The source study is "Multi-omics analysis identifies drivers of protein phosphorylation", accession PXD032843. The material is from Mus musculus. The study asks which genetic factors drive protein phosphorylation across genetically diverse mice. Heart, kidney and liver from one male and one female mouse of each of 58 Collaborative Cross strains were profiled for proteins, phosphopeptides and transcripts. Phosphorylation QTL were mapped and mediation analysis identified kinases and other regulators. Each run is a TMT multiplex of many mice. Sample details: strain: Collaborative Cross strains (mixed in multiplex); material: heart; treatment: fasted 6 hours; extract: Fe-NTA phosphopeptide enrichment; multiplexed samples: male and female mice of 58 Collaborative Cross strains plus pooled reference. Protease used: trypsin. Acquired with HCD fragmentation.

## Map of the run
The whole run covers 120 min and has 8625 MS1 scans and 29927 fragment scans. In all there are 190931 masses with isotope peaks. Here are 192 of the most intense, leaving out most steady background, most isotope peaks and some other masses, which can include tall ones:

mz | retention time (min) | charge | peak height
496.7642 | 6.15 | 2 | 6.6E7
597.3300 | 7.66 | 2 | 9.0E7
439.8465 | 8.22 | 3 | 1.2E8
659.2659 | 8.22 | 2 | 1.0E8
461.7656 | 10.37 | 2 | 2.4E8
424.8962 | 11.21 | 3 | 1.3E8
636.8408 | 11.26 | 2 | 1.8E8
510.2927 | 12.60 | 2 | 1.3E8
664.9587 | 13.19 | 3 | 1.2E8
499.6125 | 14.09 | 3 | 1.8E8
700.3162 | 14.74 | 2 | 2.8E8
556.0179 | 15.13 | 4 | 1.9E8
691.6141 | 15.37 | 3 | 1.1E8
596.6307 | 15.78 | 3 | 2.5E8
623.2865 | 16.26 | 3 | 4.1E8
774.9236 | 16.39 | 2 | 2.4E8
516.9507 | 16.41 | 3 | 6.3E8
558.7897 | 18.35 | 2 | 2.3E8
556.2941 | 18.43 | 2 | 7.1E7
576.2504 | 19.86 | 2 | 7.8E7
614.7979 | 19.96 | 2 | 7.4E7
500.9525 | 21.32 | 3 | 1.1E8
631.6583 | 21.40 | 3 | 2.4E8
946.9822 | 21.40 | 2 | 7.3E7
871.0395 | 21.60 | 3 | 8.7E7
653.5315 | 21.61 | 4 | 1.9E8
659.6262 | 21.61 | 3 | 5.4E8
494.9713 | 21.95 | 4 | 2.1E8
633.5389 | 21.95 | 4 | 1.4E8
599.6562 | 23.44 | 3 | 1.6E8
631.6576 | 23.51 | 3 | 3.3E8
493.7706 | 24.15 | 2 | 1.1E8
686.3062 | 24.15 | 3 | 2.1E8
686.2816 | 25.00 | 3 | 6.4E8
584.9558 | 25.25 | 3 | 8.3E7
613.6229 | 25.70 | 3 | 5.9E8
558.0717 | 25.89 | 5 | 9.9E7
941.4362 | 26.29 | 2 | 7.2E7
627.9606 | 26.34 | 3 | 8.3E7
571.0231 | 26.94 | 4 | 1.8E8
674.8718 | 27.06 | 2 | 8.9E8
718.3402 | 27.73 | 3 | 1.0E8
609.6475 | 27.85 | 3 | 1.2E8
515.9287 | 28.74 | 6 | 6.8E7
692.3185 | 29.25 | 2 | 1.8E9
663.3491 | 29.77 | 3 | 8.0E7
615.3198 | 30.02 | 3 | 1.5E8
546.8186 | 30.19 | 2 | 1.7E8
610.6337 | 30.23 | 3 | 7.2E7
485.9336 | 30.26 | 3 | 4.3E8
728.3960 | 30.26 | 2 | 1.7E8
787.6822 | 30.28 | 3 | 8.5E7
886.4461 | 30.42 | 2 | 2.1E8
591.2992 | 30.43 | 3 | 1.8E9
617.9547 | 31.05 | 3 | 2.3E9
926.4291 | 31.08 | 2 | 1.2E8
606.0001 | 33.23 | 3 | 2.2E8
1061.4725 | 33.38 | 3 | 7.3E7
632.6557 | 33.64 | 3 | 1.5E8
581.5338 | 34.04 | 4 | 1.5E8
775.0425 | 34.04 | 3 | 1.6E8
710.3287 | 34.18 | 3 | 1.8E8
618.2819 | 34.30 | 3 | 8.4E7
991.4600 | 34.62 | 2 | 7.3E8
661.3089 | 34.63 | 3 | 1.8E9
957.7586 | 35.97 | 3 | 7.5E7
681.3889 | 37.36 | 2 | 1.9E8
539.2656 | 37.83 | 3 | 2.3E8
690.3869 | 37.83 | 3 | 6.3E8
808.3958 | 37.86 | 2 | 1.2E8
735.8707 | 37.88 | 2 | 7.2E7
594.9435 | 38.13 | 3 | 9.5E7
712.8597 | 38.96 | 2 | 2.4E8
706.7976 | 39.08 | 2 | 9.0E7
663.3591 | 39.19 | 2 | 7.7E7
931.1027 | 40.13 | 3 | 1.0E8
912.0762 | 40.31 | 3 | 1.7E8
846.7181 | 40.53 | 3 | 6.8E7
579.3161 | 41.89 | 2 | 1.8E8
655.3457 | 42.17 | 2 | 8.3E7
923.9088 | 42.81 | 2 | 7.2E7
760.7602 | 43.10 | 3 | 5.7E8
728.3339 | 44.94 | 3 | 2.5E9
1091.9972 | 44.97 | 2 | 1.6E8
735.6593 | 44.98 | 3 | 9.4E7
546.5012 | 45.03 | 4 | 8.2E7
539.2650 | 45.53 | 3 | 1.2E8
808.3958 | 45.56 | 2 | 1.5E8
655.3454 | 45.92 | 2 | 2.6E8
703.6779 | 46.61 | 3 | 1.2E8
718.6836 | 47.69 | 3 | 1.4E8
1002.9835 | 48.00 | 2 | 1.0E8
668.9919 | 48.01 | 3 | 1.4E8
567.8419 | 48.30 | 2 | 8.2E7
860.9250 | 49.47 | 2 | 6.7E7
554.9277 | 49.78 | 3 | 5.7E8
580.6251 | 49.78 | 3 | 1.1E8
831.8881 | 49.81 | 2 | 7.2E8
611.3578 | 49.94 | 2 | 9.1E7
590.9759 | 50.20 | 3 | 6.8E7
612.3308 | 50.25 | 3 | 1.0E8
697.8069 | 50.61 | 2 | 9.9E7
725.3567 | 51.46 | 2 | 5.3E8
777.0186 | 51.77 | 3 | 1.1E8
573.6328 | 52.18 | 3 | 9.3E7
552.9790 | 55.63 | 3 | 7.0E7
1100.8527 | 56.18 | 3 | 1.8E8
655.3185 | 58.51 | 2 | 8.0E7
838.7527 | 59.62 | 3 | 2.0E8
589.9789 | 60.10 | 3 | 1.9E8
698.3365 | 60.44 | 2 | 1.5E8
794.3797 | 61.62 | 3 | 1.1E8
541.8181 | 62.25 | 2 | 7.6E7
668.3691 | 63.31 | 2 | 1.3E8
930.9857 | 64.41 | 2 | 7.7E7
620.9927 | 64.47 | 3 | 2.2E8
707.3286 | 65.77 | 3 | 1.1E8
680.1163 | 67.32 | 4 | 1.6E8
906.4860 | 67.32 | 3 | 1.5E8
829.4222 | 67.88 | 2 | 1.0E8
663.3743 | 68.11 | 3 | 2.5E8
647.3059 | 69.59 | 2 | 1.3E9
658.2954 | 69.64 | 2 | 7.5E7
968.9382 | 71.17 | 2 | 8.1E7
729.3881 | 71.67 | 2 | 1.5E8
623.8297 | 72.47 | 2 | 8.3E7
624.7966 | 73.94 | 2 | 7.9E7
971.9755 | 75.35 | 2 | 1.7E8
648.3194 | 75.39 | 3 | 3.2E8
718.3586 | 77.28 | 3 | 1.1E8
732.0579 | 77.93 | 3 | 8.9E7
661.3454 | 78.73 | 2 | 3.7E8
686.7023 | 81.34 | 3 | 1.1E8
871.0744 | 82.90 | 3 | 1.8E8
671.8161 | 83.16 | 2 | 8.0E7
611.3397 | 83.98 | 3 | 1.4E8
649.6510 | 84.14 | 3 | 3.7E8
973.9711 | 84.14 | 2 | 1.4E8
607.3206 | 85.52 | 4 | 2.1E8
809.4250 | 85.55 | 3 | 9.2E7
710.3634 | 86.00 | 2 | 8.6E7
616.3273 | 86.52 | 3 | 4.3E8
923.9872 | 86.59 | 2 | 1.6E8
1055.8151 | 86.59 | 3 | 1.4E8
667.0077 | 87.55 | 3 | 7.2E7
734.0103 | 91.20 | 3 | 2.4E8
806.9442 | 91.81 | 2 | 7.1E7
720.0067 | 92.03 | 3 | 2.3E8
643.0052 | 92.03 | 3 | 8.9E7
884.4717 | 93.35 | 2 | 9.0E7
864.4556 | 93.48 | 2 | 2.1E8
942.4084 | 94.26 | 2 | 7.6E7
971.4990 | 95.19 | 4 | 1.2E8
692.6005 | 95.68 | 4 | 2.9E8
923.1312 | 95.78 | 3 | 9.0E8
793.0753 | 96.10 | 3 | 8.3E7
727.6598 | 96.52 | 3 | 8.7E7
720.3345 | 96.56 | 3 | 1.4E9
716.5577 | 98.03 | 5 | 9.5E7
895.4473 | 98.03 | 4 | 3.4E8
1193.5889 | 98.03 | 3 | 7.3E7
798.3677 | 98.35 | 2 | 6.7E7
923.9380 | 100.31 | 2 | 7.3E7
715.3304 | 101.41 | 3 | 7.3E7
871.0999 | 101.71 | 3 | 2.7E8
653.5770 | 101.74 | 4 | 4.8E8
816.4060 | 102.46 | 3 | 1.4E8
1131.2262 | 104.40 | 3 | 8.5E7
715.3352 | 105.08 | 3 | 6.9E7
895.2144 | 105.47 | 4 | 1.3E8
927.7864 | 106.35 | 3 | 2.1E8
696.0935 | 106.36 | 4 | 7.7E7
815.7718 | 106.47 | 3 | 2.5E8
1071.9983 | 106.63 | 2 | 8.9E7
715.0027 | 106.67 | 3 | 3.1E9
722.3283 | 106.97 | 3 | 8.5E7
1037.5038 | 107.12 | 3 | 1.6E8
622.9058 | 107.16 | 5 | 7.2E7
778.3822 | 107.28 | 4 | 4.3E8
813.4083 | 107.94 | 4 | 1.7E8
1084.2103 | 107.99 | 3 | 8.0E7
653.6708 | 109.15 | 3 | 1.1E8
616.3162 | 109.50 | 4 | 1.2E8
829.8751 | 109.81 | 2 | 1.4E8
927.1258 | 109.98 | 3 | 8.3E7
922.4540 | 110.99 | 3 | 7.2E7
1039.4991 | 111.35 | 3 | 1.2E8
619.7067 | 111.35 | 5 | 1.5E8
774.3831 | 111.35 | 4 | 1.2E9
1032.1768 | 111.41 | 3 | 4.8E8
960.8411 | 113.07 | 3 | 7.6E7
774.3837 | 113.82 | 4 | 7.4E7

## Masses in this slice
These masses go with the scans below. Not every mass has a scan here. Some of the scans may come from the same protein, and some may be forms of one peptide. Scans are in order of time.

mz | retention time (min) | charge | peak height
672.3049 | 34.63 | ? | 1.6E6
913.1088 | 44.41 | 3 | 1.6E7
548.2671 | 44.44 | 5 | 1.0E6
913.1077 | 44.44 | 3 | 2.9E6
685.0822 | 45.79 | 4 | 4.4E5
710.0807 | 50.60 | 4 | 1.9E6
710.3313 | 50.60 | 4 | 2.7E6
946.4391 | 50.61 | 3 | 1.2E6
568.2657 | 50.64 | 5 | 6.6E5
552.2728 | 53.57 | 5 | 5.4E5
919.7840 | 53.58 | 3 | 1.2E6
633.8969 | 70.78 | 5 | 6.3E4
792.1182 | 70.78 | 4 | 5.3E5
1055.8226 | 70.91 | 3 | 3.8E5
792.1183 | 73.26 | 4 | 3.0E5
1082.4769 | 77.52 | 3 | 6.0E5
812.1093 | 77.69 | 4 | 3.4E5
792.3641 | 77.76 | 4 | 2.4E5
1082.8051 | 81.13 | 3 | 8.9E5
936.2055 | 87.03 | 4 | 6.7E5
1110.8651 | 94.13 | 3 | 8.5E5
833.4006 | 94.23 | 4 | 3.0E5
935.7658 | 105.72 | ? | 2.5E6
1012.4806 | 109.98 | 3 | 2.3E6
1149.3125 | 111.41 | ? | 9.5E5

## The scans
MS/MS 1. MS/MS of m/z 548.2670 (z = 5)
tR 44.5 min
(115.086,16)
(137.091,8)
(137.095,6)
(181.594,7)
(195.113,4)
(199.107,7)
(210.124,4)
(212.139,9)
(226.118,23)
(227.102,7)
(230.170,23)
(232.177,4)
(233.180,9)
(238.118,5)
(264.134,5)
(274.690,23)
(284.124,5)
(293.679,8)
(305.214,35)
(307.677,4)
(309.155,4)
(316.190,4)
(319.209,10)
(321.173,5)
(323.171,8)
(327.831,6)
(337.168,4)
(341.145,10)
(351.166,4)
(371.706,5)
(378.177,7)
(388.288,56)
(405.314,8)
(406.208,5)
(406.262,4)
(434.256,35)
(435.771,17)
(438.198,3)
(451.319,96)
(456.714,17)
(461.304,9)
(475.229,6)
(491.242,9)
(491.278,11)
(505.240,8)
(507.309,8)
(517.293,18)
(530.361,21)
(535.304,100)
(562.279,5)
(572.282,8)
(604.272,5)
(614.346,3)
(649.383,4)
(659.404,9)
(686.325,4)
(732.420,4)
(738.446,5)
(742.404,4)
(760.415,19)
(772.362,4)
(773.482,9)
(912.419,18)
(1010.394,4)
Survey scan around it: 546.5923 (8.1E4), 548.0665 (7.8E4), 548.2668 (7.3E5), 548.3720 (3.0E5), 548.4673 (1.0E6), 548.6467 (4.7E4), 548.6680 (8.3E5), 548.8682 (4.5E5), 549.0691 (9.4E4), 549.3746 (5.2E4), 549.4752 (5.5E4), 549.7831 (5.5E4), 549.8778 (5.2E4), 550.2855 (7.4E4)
Suggested sequence: (tmtpro)-ETPQPEGGPPS(ph)PAGT(ph)PPQPK(tmtpro) - high, 85%
Marked peaks:
m/z 195.11: int. PP
m/z 199.11: int. TP
m/z 226.12: int. PQ
m/z 227.10: int. PE
m/z 274.69: y2 2+
m/z 284.12: int. PEG
m/z 305.21: cleaved tag
m/z 309.16: int. GGPP
m/z 323.17: int. PQP
m/z 341.15: int. PEGG
m/z 406.26: a1
m/z 434.26: b1
m/z 435.77: y5 2+
m/z 438.20: int. PEGGP
m/z 451.32: y1
m/z 507.31: a2
m/z 517.29: b2-H2O
m/z 530.36: y2-H2O
m/z 535.30: b2
m/z 614.35: b3-H2O
m/z 659.40: y3-NH3
m/z 732.42: a4
m/z 742.40: b4-H2O
m/z 760.42: b4
m/z 773.48: y4

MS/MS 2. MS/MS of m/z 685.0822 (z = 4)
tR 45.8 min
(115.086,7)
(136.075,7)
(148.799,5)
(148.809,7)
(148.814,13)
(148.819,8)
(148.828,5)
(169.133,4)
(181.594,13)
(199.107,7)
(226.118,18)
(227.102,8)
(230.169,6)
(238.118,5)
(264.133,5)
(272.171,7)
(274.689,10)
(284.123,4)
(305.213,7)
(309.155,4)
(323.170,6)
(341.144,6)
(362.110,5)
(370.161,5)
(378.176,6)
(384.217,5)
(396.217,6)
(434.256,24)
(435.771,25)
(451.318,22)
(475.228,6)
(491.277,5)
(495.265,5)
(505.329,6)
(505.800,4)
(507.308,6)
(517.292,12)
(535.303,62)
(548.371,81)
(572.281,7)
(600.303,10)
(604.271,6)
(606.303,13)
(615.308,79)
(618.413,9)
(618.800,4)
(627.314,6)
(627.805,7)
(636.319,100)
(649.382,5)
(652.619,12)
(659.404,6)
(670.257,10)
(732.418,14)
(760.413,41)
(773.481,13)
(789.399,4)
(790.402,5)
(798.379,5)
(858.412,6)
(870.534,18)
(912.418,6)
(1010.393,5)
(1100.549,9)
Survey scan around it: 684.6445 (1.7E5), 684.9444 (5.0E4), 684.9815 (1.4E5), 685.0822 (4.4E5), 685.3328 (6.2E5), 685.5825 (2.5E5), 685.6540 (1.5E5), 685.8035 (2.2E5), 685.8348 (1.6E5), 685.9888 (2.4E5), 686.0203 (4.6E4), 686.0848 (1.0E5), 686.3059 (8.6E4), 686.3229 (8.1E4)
The same neutral mass as scan 1, at another charge. Recurring here: scan 1's b1, b2, b4, y1, y2 2+, y4 and y5 2+.
Suggested sequence: (tmtpro)-ETPQPEGGPPS(ph)PAGT(ph)PPQPK(tmtpro) - high, 90%
Marked peaks:
m/z 226.12: int. PAG
m/z 274.69: y2 2+
m/z 284.12: int. PEG
m/z 305.21: cleaved tag
m/z 309.16: int. GGPP
m/z 323.17: int. PQP
m/z 341.14: int. PEGG
m/z 362.11: int. PPS(ph)
m/z 434.26: b1
m/z 435.77: y5 2+
m/z 451.32: y1
m/z 505.80: y7-H3PO4 2+
m/z 507.31: a2
m/z 517.29: b2-H2O
m/z 535.30: b2
m/z 548.37: y2
m/z 659.40: y3-NH3
m/z 732.42: a4
m/z 760.41: b4
m/z 773.48: y4
m/z 870.53: y5
m/z 1100.55: b8

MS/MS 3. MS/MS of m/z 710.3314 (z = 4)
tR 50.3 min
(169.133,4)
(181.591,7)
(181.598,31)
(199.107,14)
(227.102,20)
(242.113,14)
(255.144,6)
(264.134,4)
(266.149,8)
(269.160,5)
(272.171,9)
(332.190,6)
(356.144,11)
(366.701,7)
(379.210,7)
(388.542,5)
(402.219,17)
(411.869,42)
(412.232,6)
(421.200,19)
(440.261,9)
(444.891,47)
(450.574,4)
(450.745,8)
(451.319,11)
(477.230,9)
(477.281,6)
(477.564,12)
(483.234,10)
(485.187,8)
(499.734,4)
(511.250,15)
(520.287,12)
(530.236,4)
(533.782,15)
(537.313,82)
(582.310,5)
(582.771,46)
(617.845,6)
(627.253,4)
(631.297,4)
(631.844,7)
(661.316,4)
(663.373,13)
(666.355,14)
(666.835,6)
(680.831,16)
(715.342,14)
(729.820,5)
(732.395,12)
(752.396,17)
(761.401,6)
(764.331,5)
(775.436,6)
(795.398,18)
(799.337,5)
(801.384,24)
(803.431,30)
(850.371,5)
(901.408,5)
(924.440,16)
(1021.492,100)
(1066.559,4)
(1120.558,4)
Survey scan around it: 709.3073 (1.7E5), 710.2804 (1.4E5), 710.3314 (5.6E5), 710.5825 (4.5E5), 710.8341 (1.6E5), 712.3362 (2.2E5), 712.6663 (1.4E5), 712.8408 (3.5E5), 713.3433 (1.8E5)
Suggested sequence: (tmtpro)-RSDS(ph)APPS(ph)PVSATVPEEEPPAPR at M+1 - very high, 98%
Marked peaks:
m/z 199.11: int. PE-CO
m/z 227.10: int. PE
m/z 255.14: y2-NH3
m/z 266.15: int. APP
m/z 269.16: y5 2+
m/z 272.17: y2
m/z 332.19: b3 2+
m/z 356.14: int. PEE
m/z 366.70: b4-H3PO4 2+
m/z 402.22: b5-H3PO4 2+
m/z 440.26: y4
m/z 450.75: b6-H3PO4 2+
m/z 485.19: int. PEEE
m/z 499.73: b6 2+
m/z 511.25: y9 2+
m/z 520.29: y5-NH3
m/z 537.31: y5
m/z 582.77: b8-H3PO4 2+
m/z 631.30: b9-H3PO4 2+
m/z 663.37: b3
m/z 666.36: y6
m/z 680.83: b10-H3PO4 2+
m/z 729.82: b10 2+
m/z 732.40: b4-H3PO4
m/z 764.33: b11-H2O 2+
m/z 795.40: y7
m/z 803.43: b5-H3PO4
m/z 850.37: b13-H2O 2+
m/z 901.41: b5
m/z 924.44: y8
m/z 1021.49: y9
m/z 1120.56: y10

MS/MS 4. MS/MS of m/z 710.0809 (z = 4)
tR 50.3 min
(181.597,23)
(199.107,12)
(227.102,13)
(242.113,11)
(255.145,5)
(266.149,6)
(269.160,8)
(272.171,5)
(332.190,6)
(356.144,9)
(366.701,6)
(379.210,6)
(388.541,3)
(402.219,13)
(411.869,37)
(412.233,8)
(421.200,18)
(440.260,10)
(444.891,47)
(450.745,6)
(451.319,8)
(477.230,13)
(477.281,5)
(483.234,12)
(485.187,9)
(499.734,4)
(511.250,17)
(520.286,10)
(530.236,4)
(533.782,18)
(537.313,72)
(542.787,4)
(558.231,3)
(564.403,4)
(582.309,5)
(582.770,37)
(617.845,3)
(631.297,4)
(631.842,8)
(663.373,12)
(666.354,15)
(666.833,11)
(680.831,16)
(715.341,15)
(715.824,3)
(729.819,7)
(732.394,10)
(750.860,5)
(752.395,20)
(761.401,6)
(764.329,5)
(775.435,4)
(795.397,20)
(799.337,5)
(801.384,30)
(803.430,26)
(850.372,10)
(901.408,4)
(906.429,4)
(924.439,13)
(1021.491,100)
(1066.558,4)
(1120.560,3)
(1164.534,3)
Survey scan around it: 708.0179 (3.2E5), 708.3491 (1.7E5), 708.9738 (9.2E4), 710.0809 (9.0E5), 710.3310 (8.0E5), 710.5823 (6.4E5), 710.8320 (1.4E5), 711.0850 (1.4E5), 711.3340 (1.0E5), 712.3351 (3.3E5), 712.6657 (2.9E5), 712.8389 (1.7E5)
Suggested sequence: (tmtpro)-RSDS(ph)APPS(ph)PVSATVPEEEPPAPR - very high, 98%
Marked peaks:
m/z 199.11: int. PE-CO
m/z 227.10: int. PE
m/z 255.15: y2-NH3
m/z 266.15: int. APP
m/z 269.16: y5 2+
m/z 272.17: y2
m/z 332.19: b3 2+
m/z 356.14: int. PEE
m/z 366.70: b4-H3PO4 2+
m/z 402.22: b5-H3PO4 2+
m/z 440.26: y4
m/z 450.75: b6-H3PO4 2+
m/z 485.19: int. PEEE
m/z 499.73: b6 2+
m/z 511.25: y9 2+
m/z 520.29: y5-NH3
m/z 537.31: y5
m/z 558.23: int. PPS(ph)PV
m/z 582.77: b8-H3PO4 2+
m/z 631.30: b9-H3PO4 2+
m/z 663.37: b3
m/z 666.35: y6
m/z 680.83: b10-H3PO4 2+
m/z 729.82: b10 2+
m/z 732.39: b4-H3PO4
m/z 764.33: b11-H2O 2+
m/z 795.40: y7
m/z 803.43: b5-H3PO4
m/z 850.37: b13-H2O 2+
m/z 901.41: b5
m/z 906.43: y8-H2O
m/z 924.44: y8
m/z 1021.49: y9
m/z 1120.56: y10
m/z 1164.53: b8-H3PO4

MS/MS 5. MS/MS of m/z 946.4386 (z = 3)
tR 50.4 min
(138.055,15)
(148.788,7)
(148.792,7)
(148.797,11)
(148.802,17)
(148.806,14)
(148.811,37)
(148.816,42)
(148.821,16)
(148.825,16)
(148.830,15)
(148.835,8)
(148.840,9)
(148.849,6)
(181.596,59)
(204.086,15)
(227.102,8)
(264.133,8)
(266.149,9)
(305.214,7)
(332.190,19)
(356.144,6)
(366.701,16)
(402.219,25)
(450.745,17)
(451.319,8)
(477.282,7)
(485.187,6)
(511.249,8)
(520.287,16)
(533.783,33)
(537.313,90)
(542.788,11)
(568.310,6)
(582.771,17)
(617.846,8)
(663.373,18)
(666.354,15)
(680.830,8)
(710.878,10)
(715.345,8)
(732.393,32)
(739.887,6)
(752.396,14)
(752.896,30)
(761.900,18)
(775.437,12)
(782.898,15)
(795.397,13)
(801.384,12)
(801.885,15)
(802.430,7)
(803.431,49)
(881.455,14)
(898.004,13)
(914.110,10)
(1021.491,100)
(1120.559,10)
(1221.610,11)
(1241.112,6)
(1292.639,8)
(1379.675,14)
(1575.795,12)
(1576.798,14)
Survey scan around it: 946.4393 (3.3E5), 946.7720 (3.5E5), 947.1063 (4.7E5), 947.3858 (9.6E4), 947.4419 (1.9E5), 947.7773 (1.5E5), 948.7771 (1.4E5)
Same neutral mass as scan 4, in a different charge state and at about the same time. Shared peaks include scan 4's b3, b3 2+, y5, y6, y7, y9, y9 2+ and y10.
Suggested sequence: (tmtpro)-RSDS(ph)APPS(ph)PVSATVPEEEPPAPR - very high, 99%
Marked peaks:
m/z 227.10: int. PE
m/z 266.15: int. APP
m/z 305.21: cleaved tag
m/z 332.19: b3 2+
m/z 356.14: int. PEE
m/z 366.70: b4-H3PO4 2+
m/z 402.22: b5-H3PO4 2+
m/z 450.75: b6-H3PO4 2+
m/z 485.19: int. PEEE
m/z 511.25: y9 2+
m/z 520.29: y5-NH3
m/z 537.31: y5
m/z 582.77: b8-H3PO4 2+
m/z 663.37: b3
m/z 666.35: y6
m/z 680.83: b10-H3PO4 2+
m/z 732.39: b4-H3PO4
m/z 795.40: y7
m/z 803.43: b5-H3PO4
m/z 1021.49: y9
m/z 1120.56: y10
m/z 1221.61: y11
m/z 1292.64: y12
m/z 1379.68: y13
m/z 1575.80: y15
m/z 1576.80: y15 13C

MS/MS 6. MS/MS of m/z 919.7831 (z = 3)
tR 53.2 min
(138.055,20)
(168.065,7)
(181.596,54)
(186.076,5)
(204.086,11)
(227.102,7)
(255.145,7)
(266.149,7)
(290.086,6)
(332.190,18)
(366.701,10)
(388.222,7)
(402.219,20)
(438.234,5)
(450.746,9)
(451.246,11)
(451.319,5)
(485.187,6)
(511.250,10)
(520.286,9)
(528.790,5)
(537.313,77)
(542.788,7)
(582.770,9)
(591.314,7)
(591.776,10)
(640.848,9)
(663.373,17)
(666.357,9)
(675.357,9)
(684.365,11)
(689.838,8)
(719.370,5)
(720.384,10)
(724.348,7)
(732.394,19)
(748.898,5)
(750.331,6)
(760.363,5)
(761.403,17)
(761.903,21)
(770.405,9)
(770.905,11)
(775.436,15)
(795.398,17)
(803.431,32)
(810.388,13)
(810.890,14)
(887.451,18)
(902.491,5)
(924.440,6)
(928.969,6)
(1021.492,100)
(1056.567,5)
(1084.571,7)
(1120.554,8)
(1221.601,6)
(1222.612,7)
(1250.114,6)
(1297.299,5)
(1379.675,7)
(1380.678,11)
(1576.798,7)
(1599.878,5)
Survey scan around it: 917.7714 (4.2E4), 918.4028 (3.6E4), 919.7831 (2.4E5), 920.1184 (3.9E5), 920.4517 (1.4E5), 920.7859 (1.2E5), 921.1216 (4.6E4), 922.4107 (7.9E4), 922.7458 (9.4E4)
Relative to scan 5, the neutral mass is about 79.97 Da lighter. Recurring here: that scan's y5, y6, y7, y9, y9 2+, y10, y11 and y13.
Suggested sequence: (tmtpro)-RSDS(ph)APPSPVSATVPEEEPPAPR - very high, 99%
Marked peaks:
m/z 227.10: int. PE
m/z 255.15: y2-NH3
m/z 266.15: int. APP
m/z 332.19: b3 2+
m/z 366.70: b4-H3PO4 2+
m/z 402.22: b5-H3PO4 2+
m/z 450.75: b6-H3PO4 2+
m/z 485.19: int. PEEE
m/z 511.25: y9 2+
m/z 520.29: y5-NH3
m/z 537.31: y5
m/z 542.79: b8-H3PO4 2+
m/z 582.77: b8-H2O 2+
m/z 591.31: b9-H3PO4 2+
m/z 591.78: b8 2+
m/z 640.85: b10-H3PO4 2+
m/z 663.37: b3
m/z 666.36: y6
m/z 684.37: b11-H3PO4 2+
m/z 689.84: b10 2+
m/z 724.35: b11-H2O 2+
m/z 732.39: b4-H3PO4
m/z 760.36: b12-NH3 2+
m/z 770.41: b13-H3PO4 2+
m/z 770.91: b13-H3PO4 2+ 13C
m/z 795.40: y7
m/z 803.43: b5-H3PO4
m/z 810.39: b13-H2O 2+
m/z 810.89: b13-H2O 2+ 13C
m/z 924.44: y8
m/z 928.97: y18 2+
m/z 1021.49: y9
m/z 1084.57: b8-H3PO4
m/z 1120.55: y10
m/z 1221.60: y11
m/z 1222.61: y11 13C
m/z 1379.68: y13
m/z 1380.68: y13 13C

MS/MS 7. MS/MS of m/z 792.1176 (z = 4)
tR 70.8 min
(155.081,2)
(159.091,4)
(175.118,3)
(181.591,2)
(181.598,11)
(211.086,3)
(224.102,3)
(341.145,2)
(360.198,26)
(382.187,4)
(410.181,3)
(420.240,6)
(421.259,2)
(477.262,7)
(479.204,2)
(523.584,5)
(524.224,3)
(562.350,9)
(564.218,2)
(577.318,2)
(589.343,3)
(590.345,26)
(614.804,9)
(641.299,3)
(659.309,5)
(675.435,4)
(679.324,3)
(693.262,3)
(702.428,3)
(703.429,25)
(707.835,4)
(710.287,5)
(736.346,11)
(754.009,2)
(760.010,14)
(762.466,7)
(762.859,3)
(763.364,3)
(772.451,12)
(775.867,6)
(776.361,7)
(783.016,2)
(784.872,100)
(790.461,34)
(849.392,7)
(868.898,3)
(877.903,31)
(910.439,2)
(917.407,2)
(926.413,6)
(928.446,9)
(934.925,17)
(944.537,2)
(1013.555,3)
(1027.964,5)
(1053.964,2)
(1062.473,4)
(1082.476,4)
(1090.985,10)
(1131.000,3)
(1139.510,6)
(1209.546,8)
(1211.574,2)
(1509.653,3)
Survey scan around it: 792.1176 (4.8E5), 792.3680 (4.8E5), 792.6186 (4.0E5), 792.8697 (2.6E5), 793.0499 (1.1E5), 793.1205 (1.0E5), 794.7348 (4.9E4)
Suggested sequence: (tmtpro)-DGLLSPGS(ph)WNGEPGGEGSRPATPSDGAGR - very high, 99%
Marked peaks:
m/z 155.08: int. PG
m/z 159.09: imm. W
m/z 175.12: y1
m/z 341.15: int. GEPG
m/z 360.20: y4
m/z 420.24: b1
m/z 477.26: b2
m/z 523.58: y17 3+
m/z 562.35: a3
m/z 590.35: b3
m/z 614.80: y13 2+
m/z 641.30: y7-H2O
m/z 659.31: y7
m/z 675.44: a4
m/z 679.32: y14 2+
m/z 703.43: b4
m/z 707.84: y15 2+
m/z 736.35: y16 2+
m/z 762.47: a5
m/z 772.45: b5-H2O
m/z 775.87: y17-H2O 2+
m/z 776.36: y17-NH3 2+
m/z 784.87: y17 2+
m/z 790.46: b5
m/z 849.39: y18 2+
m/z 868.90: y19-H2O 2+
m/z 877.90: y19 2+
m/z 910.44: y10-H2O
m/z 926.41: y20-NH3 2+
m/z 928.45: y10
m/z 934.93: y20 2+
m/z 944.54: b7
m/z 1013.56: b8-H3PO4
m/z 1027.96: y21 2+
m/z 1062.47: y22-H3PO4 2+
m/z 1090.99: y23-H3PO4 2+
m/z 1139.51: y24-H3PO4 2+
m/z 1211.57: y13-NH3

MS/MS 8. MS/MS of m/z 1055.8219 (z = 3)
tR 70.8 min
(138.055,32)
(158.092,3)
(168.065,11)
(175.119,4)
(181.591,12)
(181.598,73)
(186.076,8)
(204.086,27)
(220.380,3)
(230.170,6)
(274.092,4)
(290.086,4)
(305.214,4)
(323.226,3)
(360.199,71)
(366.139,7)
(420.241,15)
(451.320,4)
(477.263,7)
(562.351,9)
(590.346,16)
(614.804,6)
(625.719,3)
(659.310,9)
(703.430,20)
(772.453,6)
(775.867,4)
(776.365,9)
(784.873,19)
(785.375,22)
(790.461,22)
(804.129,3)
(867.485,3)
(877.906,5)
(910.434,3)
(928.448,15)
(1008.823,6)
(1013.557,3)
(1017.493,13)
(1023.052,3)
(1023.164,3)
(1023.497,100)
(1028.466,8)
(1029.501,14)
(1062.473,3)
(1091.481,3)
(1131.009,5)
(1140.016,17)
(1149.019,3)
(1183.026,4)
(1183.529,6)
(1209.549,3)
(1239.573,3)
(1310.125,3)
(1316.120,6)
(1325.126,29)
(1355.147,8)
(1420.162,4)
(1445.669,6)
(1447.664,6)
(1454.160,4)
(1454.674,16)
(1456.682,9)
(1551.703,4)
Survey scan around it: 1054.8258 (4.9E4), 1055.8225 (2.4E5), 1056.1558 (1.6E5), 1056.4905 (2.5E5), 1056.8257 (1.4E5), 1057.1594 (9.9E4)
Same neutral mass as scan 7, at another charge and at about the same time. Recurring here: that scan's b5, y1, y4, y7, y10, y13 2+, y17 2+ and y19 2+.
Suggested sequence: (tmtpro)-DGLLSPGS(ph)WNGEPGGEGSRPATPSDGAGR - high, 95%
Marked peaks:
m/z 158.09: y1-NH3
m/z 175.12: y1
m/z 305.21: cleaved tag
m/z 360.20: y4
m/z 420.24: b1
m/z 477.26: b2
m/z 562.35: a3
m/z 590.35: b3
m/z 614.80: y13 2+
m/z 659.31: y7
m/z 703.43: b4
m/z 772.45: b5-H2O
m/z 775.87: y17-H2O 2+
m/z 776.37: y17-NH3 2+
m/z 784.87: y17 2+
m/z 785.38: y17 2+ 13C
m/z 790.46: b5
m/z 877.91: y19 2+
m/z 910.43: y10-H2O
m/z 928.45: y10
m/z 1013.56: b8-H3PO4
m/z 1023.16: parent-H3PO4 3+
m/z 1062.47: y22-H3PO4 2+
m/z 1183.03: y25-H3PO4 2+
m/z 1183.53: y25-H3PO4 2+ 13C
m/z 1239.57: y26-H3PO4 2+
m/z 1551.70: y17-NH3

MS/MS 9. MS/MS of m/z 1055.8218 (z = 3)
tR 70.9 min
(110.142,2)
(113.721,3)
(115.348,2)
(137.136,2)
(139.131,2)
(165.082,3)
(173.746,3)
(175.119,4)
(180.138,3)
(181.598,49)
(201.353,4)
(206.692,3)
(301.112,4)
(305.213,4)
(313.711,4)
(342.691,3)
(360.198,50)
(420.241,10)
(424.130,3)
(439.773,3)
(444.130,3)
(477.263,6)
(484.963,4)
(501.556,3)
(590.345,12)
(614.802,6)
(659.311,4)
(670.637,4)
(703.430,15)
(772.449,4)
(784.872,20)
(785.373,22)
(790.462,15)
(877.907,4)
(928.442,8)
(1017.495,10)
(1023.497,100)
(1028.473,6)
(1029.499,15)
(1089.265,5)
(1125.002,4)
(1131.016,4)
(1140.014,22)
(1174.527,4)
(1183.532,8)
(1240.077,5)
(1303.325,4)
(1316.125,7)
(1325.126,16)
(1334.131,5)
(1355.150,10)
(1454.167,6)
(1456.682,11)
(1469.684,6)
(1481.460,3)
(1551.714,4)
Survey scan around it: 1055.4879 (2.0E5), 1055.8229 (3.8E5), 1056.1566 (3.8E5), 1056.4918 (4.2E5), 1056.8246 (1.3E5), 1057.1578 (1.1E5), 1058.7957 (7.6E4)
Same precursor as scan 8 and at about the same time. Recurring here: that scan's b5, y1, y4, y7, y10, y13 2+, y17 2+ and y19 2+.
Suggested sequence: (tmtpro)-DGLLSPGS(ph)WNGEPGGEGSRPATPSDGAGR - high, 85%
Marked peaks:
m/z 175.12: y1
m/z 301.11: int. NGE
m/z 305.21: cleaved tag
m/z 360.20: y4
m/z 420.24: b1
m/z 477.26: b2
m/z 590.35: b3
m/z 614.80: y13 2+
m/z 659.31: y7
m/z 703.43: b4
m/z 772.45: b5-H2O
m/z 784.87: y17 2+
m/z 785.37: y17 2+ 13C
m/z 790.46: b5
m/z 877.91: y19 2+
m/z 928.44: y10
m/z 1551.71: y17-NH3

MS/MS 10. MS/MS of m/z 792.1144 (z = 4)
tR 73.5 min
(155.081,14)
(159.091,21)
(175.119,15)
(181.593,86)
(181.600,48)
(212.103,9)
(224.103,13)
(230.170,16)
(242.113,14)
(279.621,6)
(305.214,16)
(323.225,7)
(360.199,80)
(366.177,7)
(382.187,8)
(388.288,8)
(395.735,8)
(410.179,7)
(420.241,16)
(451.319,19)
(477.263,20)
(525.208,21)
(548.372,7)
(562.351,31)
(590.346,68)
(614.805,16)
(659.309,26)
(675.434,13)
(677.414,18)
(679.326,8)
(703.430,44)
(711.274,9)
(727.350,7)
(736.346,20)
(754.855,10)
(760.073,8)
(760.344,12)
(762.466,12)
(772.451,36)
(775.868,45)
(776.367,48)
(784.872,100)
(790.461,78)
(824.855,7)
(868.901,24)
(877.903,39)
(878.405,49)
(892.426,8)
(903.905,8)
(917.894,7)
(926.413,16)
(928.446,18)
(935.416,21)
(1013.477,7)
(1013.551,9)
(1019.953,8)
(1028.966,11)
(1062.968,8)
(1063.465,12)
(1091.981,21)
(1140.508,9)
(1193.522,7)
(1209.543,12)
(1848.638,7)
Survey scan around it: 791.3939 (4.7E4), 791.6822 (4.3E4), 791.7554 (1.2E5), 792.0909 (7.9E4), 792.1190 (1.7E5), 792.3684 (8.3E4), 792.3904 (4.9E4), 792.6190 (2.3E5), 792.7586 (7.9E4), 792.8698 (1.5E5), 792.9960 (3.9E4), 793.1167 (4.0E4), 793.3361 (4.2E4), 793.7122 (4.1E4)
The same precursor as scan 7, but 3 min later. The peaks in common include that scan's y4, y7, y10, y13 2+, y14 2+, y16 2+, y17 2+ and y19 2+.
Suggested sequence: (tmtpro)-DGLLSPGS(ph)WNGEPGGEGSRPATPSDGAGR - very high, 98%
Marked peaks:
m/z 155.08: int. PG
m/z 159.09: imm. W
m/z 175.12: y1
m/z 212.10: int. PGG
m/z 224.10: int. SPG-H2O
m/z 242.11: int. SPG
m/z 305.21: cleaved tag
m/z 360.20: y4
m/z 420.24: b1
m/z 477.26: b2
m/z 562.35: a3
m/z 590.35: b3
m/z 614.81: y13 2+
m/z 659.31: y7
m/z 675.43: a4
m/z 679.33: y14 2+
m/z 703.43: b4
m/z 736.35: y16 2+
m/z 762.47: a5
m/z 772.45: b5-H2O
m/z 775.87: y17-H2O 2+
m/z 776.37: y17-NH3 2+
m/z 784.87: y17 2+
m/z 790.46: b5
m/z 868.90: y19-H2O 2+
m/z 877.90: y19 2+
m/z 878.41: y19 2+ 13C
m/z 926.41: y20-NH3 2+
m/z 928.45: y10
m/z 1013.55: b8-H3PO4

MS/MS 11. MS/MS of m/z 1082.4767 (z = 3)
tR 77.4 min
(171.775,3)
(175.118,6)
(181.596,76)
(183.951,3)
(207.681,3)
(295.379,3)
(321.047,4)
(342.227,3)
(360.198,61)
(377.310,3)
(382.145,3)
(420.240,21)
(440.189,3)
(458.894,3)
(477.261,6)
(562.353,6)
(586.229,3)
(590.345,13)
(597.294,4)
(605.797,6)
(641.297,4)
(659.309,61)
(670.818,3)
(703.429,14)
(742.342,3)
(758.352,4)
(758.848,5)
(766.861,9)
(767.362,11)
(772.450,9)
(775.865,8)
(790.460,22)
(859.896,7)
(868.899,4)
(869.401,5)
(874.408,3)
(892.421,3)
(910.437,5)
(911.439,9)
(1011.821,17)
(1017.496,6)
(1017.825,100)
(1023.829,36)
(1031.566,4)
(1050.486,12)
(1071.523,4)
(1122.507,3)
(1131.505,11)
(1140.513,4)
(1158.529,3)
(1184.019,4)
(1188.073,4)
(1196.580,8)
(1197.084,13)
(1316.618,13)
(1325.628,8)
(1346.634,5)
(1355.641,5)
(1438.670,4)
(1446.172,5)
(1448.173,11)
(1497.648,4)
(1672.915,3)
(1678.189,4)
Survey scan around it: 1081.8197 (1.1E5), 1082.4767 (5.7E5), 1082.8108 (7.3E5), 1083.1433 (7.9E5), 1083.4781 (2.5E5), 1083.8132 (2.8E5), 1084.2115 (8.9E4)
Relative to scan 8, the neutral mass is about 79.96 Da heavier. Shared peaks include that scan's b1, b2, b3, b4, b5, y1, y4 and y7.
Suggested sequence: (tmtpro)-DGLLSPGS(ph)WNGEPGGEGSRPAT(ph)PSDGAGR - moderate, 80%; else (tmtpro)-DGLLS(ph)PGSWNGEPGGEGSRPAT(ph)PSDGAGR - very low, 5%
The peaks do not settle the modification site.
Marked peaks, assuming the first:
m/z 175.12: y1
m/z 360.20: y4
m/z 420.24: b1
m/z 477.26: b2
m/z 562.35: a3
m/z 590.35: b3
m/z 605.80: y13-H3PO4 2+
m/z 641.30: y7-H2O
m/z 659.31: y7
m/z 703.43: b4
m/z 742.34: y8-H3PO4
m/z 772.45: b5-H2O
m/z 775.87: y17-H3PO4 2+
m/z 790.46: b5
m/z 868.90: y19-H3PO4 2+
m/z 869.40: y19-H3PO4 2+ 13C
m/z 910.44: y10-H3PO4

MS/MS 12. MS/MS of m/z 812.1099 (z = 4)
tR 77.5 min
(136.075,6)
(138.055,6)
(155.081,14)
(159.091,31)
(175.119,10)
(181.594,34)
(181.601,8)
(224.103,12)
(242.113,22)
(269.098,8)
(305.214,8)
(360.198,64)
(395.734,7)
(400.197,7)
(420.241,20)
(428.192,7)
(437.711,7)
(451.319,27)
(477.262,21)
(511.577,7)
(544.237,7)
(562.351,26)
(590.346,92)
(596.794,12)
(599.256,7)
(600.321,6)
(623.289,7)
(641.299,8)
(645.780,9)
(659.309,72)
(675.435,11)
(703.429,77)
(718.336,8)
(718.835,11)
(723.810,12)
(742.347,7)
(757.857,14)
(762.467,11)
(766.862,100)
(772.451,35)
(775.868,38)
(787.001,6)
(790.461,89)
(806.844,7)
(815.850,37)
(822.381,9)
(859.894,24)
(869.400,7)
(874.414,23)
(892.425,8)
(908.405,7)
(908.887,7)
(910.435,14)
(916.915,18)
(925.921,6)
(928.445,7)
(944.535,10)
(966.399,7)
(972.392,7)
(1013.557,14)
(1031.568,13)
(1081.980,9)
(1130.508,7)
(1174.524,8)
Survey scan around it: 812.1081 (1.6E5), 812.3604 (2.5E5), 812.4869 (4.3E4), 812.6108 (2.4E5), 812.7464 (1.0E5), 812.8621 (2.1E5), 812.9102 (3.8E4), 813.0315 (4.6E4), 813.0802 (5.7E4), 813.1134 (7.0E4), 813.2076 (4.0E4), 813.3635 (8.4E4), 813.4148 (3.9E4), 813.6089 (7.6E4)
Against scan 8, this peptide measures about 79.97 Da heavier. Recurring here: that scan's b1, b2, b3, b4, b5, y1, y4 and y7.
Suggested sequence: (tmtpro)-DGLLSPGSWNGEPGGEGS(ph)RPAT(ph)PSDGAGR - high, 95%
Marked peaks:
m/z 155.08: int. PG
m/z 159.09: imm. W
m/z 175.12: y1
m/z 224.10: int. SPG-H2O
m/z 242.11: int. SPG
m/z 305.21: cleaved tag
m/z 360.20: y4
m/z 420.24: b1
m/z 428.19: int. PGSW
m/z 477.26: b2
m/z 562.35: a3
m/z 590.35: b3
m/z 599.26: int. PGSWNG
m/z 641.30: y7-H2O
m/z 645.78: y13-H3PO4 2+
m/z 659.31: y7
m/z 675.44: a4
m/z 703.43: b4
m/z 742.35: y8-H3PO4
m/z 762.47: a5
m/z 772.45: b5-H2O
m/z 790.46: b5
m/z 815.85: y17-H3PO4 2+
m/z 908.89: y19-H3PO4 2+
m/z 910.44: y10-H3PO4
m/z 944.54: b7
m/z 1013.56: b8-H2O
m/z 1031.57: b8

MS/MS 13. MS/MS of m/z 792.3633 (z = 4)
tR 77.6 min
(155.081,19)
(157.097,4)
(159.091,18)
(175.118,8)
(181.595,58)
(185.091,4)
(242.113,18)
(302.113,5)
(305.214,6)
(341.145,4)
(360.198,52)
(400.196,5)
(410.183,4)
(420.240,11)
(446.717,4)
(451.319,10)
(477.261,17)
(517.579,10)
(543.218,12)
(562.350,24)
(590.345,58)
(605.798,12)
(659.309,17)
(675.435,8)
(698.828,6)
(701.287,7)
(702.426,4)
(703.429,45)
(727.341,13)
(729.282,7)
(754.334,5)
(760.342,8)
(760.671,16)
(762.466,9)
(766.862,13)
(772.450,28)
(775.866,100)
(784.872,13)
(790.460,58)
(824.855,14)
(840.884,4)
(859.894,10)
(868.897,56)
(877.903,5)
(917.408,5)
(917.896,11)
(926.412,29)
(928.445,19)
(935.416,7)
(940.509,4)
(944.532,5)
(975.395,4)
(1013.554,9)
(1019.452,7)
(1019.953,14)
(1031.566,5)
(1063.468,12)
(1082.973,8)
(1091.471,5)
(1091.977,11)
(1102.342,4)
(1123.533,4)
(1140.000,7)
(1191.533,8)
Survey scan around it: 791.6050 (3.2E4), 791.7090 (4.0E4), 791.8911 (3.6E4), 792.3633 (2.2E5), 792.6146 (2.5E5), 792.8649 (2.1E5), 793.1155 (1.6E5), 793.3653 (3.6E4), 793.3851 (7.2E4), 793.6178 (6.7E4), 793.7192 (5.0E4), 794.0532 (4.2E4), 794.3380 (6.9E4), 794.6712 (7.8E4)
Compared with scan 8, this peptide measures about 0.98 Da heavier. The peaks in common include that scan's b2, b3, b4, b5, y1, y4, y7 and y10.
Suggested sequence: (tmtpro)-DGLLSPGSWN(deam)GEPGGEGS(ph)RPATPSDGAGR - high, 90%
Marked peaks:
m/z 155.08: int. PG
m/z 157.10: int. SP-CO
m/z 159.09: imm. W
m/z 175.12: y1
m/z 185.09: int. SP
m/z 242.11: int. SPG
m/z 302.11: int. WN(deam)
m/z 305.21: cleaved tag
m/z 341.15: int. GEPG
m/z 360.20: y4
m/z 420.24: b1
m/z 477.26: b2
m/z 543.22: int. PGSWN(deam)
m/z 562.35: a3
m/z 590.35: b3
m/z 605.80: y13-H3PO4 2+
m/z 659.31: y7
m/z 675.44: a4
m/z 698.83: y15-H3PO4 2+
m/z 703.43: b4
m/z 727.34: y16-H3PO4 2+
m/z 762.47: a5
m/z 772.45: b5-H2O
m/z 775.87: y17-H3PO4 2+
m/z 790.46: b5
m/z 824.86: y17 2+
m/z 868.90: y19-H3PO4 2+
m/z 926.41: y20-H3PO4 2+
m/z 928.45: y10
m/z 944.53: b7
m/z 975.40: y20 2+
m/z 1013.55: b8-H2O
m/z 1019.45: y21-H3PO4 2+
m/z 1019.95: y21-H3PO4 2+ 13C
m/z 1031.57: b8
m/z 1091.47: y23-H3PO4 2+
m/z 1091.98: y23-H3PO4 2+ 13C
m/z 1140.00: y24-H3PO4 2+

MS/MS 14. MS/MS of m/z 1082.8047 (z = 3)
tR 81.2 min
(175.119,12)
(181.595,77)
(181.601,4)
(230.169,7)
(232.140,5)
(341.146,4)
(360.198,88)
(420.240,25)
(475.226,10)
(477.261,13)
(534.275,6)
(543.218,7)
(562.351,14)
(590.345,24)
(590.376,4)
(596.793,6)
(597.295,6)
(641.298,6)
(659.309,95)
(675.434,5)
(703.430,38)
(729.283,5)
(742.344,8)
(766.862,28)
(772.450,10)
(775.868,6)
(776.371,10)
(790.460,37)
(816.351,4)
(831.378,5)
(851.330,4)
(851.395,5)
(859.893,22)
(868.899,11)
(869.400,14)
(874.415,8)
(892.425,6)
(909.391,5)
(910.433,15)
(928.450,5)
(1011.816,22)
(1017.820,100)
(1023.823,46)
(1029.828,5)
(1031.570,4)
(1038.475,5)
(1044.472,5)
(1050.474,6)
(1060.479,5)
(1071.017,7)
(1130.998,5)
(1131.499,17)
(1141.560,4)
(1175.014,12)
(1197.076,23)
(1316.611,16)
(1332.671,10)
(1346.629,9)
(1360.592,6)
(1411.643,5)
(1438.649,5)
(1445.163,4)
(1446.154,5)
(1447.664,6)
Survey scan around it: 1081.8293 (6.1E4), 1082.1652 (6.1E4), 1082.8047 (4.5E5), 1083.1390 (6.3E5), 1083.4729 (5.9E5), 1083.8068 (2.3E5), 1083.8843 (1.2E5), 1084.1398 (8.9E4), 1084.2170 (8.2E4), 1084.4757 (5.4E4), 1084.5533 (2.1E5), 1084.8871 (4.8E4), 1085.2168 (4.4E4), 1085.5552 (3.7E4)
Compared with scan 13, the neutral mass is about 79.97 Da heavier. The peaks in common include scan 13's b2, b3, b4, b5, y1, y4, y7 and y10.
Suggested sequence: (tmtpro)-DGLLSPGS(ph)WN(deam)GEPGGEGS(ph)RPATPSDGAGR - moderate, 80%; else (tmtpro)-DGLLSPGS(ph)WNGEPGGEGSRPAT(ph)PSDGAGR at M+1 - very low, 10%
Marked peaks, assuming the first:
m/z 175.12: y1
m/z 232.14: y2
m/z 341.15: int. GEPG
m/z 360.20: y4
m/z 420.24: b1
m/z 475.23: y5
m/z 477.26: b2
m/z 562.35: a3
m/z 590.35: b3
m/z 641.30: y7-H2O
m/z 659.31: y7
m/z 675.43: a4
m/z 703.43: b4
m/z 742.34: y8-H2O
m/z 772.45: b5-H2O
m/z 775.87: y17-H3PO4 2+
m/z 776.37: y17-H3PO4 2+ 13C
m/z 790.46: b5
m/z 868.90: y19-H3PO4 2+
m/z 869.40: y19-H3PO4 2+ 13C
m/z 910.43: y10-H2O
m/z 928.45: y10

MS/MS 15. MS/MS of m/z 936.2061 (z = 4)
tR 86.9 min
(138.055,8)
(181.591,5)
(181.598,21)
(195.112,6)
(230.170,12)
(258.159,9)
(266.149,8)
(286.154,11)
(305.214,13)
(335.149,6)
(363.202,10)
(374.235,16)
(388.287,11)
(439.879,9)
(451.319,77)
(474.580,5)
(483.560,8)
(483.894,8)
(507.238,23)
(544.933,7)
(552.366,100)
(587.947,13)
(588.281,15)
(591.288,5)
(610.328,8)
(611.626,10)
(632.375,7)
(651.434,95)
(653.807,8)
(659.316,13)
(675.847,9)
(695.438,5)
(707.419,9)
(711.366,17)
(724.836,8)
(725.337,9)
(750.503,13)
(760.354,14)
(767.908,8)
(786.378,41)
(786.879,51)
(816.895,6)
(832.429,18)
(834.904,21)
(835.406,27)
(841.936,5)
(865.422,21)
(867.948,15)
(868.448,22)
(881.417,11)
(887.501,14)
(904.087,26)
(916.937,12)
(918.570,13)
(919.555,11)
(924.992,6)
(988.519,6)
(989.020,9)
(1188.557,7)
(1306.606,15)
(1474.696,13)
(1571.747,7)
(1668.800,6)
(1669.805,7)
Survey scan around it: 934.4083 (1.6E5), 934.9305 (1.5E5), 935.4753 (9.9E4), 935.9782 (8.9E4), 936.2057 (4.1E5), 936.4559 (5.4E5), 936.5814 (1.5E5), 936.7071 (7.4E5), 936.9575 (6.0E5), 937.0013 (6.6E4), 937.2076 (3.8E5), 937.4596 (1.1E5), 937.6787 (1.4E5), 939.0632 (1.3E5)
Suggested sequence: (tmtpro)-S(ph)PARPASEHMAIEALQPPPAPSQEPEVAMYR - high, 85%
Marked peaks:
m/z 266.15: int. PPA
m/z 305.21: cleaved tag
m/z 363.20: int. PPPA
m/z 439.88: b9 3+
m/z 483.56: b10 3+
m/z 483.89: b10 3+ 13C
m/z 507.24: b11 3+
m/z 544.93: b12 3+
m/z 587.95: b13 3+
m/z 588.28: b13 3+ 13C
m/z 610.33: b9-H3PO4 2+
m/z 611.63: b14 3+
m/z 653.81: y11 2+
m/z 659.32: b9 2+
m/z 675.85: b10-H3PO4 2+
m/z 711.37: b11-H3PO4 2+
m/z 724.84: b10 2+
m/z 725.34: b10 2+ 13C
m/z 760.35: b11 2+
m/z 767.91: b12-H3PO4 2+
m/z 786.38: y14 2+
m/z 786.88: y14 2+ 13C
m/z 816.90: b12 2+
m/z 832.43: b13-H3PO4 2+
m/z 834.90: y15 2+
m/z 835.41: y15 2+ 13C
m/z 865.42: y7
m/z 867.95: b14-H3PO4 2+
m/z 868.45: b14-H3PO4 2+ 13C
m/z 881.42: b13 2+
m/z 916.94: b14 2+
m/z 988.52: b16-H3PO4 2+
m/z 989.02: b16-H3PO4 2+ 13C
m/z 1306.61: y11
m/z 1474.70: y13
m/z 1571.75: y14
m/z 1668.80: y15
m/z 1669.81: y15 13C

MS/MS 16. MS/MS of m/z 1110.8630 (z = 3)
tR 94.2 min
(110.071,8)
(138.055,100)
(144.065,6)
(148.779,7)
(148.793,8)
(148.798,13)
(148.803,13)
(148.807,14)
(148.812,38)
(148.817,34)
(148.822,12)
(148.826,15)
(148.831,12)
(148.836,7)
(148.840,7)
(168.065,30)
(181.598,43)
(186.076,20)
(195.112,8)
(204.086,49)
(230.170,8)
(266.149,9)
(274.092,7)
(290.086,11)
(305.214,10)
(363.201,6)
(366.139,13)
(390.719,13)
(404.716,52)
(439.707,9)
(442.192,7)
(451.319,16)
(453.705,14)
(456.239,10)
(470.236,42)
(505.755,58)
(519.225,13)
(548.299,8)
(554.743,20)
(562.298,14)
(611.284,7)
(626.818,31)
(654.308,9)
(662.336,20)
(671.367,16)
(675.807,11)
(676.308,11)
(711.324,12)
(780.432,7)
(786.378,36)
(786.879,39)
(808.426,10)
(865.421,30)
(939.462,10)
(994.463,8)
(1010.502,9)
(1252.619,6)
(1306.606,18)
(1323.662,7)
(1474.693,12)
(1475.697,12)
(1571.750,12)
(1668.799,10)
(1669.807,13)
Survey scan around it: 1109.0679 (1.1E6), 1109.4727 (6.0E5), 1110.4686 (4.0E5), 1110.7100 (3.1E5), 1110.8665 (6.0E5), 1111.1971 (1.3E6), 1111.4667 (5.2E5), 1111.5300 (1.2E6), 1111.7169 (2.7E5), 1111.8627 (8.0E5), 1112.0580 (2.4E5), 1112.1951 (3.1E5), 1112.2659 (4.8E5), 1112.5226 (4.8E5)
Compared with scan 15, the neutral mass is about 411.23 Da lighter. The peaks in common include scan 15's y7, y11, y13, y14, y14 2+ and y15. Moved by the same mass, divided by the ion's charge: scan 15's b9 2+ to 453.71 (b5 2+ here), b10 2+ to 519.23 (b6 2+ here), b11 2+ to 554.74 (b7 2+ here), b12 2+ to 611.28 (b8 2+ here), b13 2+ to 675.81 (b9 2+ here).
Suggested sequence: (tmtpro)-PAS(ph)EHMAIEALQPPPAPSQEPEVAMYR - very high, 99%
Marked peaks:
m/z 110.07: imm. H
m/z 195.11: int. PP
m/z 266.15: int. PPA
m/z 305.21: cleaved tag
m/z 363.20: int. PPPA
m/z 404.72: b5-H3PO4 2+
m/z 442.19: int. PSQE
m/z 453.71: b5 2+
m/z 470.24: b6-H3PO4 2+
m/z 505.76: b7-H3PO4 2+
m/z 519.23: b6 2+
m/z 554.74: b7 2+
m/z 562.30: b8-H3PO4 2+
m/z 611.28: b8 2+
m/z 626.82: b9-H3PO4 2+
m/z 662.34: b10-H3PO4 2+
m/z 671.37: b4-H3PO4
m/z 675.81: b9 2+
m/z 676.31: b9 2+ 13C
m/z 711.32: b10 2+
m/z 786.38: y14 2+
m/z 786.88: y14 2+ 13C
m/z 808.43: b5-H3PO4
m/z 865.42: y7
m/z 939.46: b6-H3PO4
m/z 994.46: y8
m/z 1010.50: b7-H3PO4
m/z 1252.62: b9-H3PO4
m/z 1306.61: y11
m/z 1323.66: b10-H3PO4
m/z 1474.69: y13
m/z 1475.70: y13 13C
m/z 1571.75: y14
m/z 1668.80: y15
m/z 1669.81: y15 13C

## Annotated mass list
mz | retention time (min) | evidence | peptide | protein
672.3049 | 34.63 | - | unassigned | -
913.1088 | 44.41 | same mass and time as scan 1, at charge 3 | (tmtpro)-ETPQPEGGPPS(ph)PAGT(ph)PPQPK(tmtpro) | Jph2
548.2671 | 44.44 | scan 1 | (tmtpro)-ETPQPEGGPPS(ph)PAGT(ph)PPQPK(tmtpro) | Jph2
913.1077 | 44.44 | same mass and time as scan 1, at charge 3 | (tmtpro)-ETPQPEGGPPS(ph)PAGT(ph)PPQPK(tmtpro) | Jph2
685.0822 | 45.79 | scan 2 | (tmtpro)-ETPQPEGGPPS(ph)PAGT(ph)PPQPK(tmtpro) | Jph2
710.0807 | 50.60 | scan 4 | (tmtpro)-RSDS(ph)APPS(ph)PVSATVPEEEPPAPR | Jph2
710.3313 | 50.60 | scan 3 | (tmtpro)-RSDS(ph)APPS(ph)PVSATVPEEEPPAPR at M+1 | Jph2
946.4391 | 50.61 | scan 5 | (tmtpro)-RSDS(ph)APPS(ph)PVSATVPEEEPPAPR | Jph2
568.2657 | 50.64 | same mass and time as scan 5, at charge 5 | (tmtpro)-RSDS(ph)APPS(ph)PVSATVPEEEPPAPR | Jph2
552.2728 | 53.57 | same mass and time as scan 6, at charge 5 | (tmtpro)-RSDS(ph)APPSPVSATVPEEEPPAPR | Jph2
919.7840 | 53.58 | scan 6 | (tmtpro)-RSDS(ph)APPSPVSATVPEEEPPAPR | Jph2
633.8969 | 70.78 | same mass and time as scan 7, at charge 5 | (tmtpro)-DGLLSPGS(ph)WNGEPGGEGSRPATPSDGAGR | Jph2
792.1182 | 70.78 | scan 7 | (tmtpro)-DGLLSPGS(ph)WNGEPGGEGSRPATPSDGAGR | Jph2
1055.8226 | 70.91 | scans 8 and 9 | (tmtpro)-DGLLSPGS(ph)WNGEPGGEGSRPATPSDGAGR | Jph2
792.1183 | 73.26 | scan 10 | (tmtpro)-DGLLSPGS(ph)WNGEPGGEGSRPATPSDGAGR | Jph2
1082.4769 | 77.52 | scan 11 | (tmtpro)-DGLLSPGS(ph)WNGEPGGEGSRPAT(ph)PSDGAGR (site uncertain) | Jph2
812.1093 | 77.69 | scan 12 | (tmtpro)-DGLLSPGSWNGEPGGEGS(ph)RPAT(ph)PSDGAGR | Jph2
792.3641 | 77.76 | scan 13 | (tmtpro)-DGLLSPGSWN(deam)GEPGGEGS(ph)RPATPSDGAGR | Jph2
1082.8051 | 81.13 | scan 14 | (tmtpro)-DGLLSPGS(ph)WN(deam)GEPGGEGS(ph)RPATPSDGAGR (modification uncertain) | Jph2
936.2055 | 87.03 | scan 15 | (tmtpro)-S(ph)PARPASEHMAIEALQPPPAPSQEPEVAMYR | Jph2
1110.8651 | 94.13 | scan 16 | (tmtpro)-PAS(ph)EHMAIEALQPPPAPSQEPEVAMYR | Jph2
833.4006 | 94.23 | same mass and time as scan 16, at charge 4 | (tmtpro)-PAS(ph)EHMAIEALQPPPAPSQEPEVAMYR | Jph2
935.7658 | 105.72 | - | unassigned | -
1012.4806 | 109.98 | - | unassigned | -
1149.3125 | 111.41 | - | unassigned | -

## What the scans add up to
- Scans 1, 2, 3, 4, 5, 6, 7, 8, 9, 10, 11, 12, 13, 14, 15 and 16: 5 peptides of Junctophilin-2 (Jph2, Q9ET78). These scans cover residues 469-488, 497-525, 527-557 and 590-612 of its 696 residues.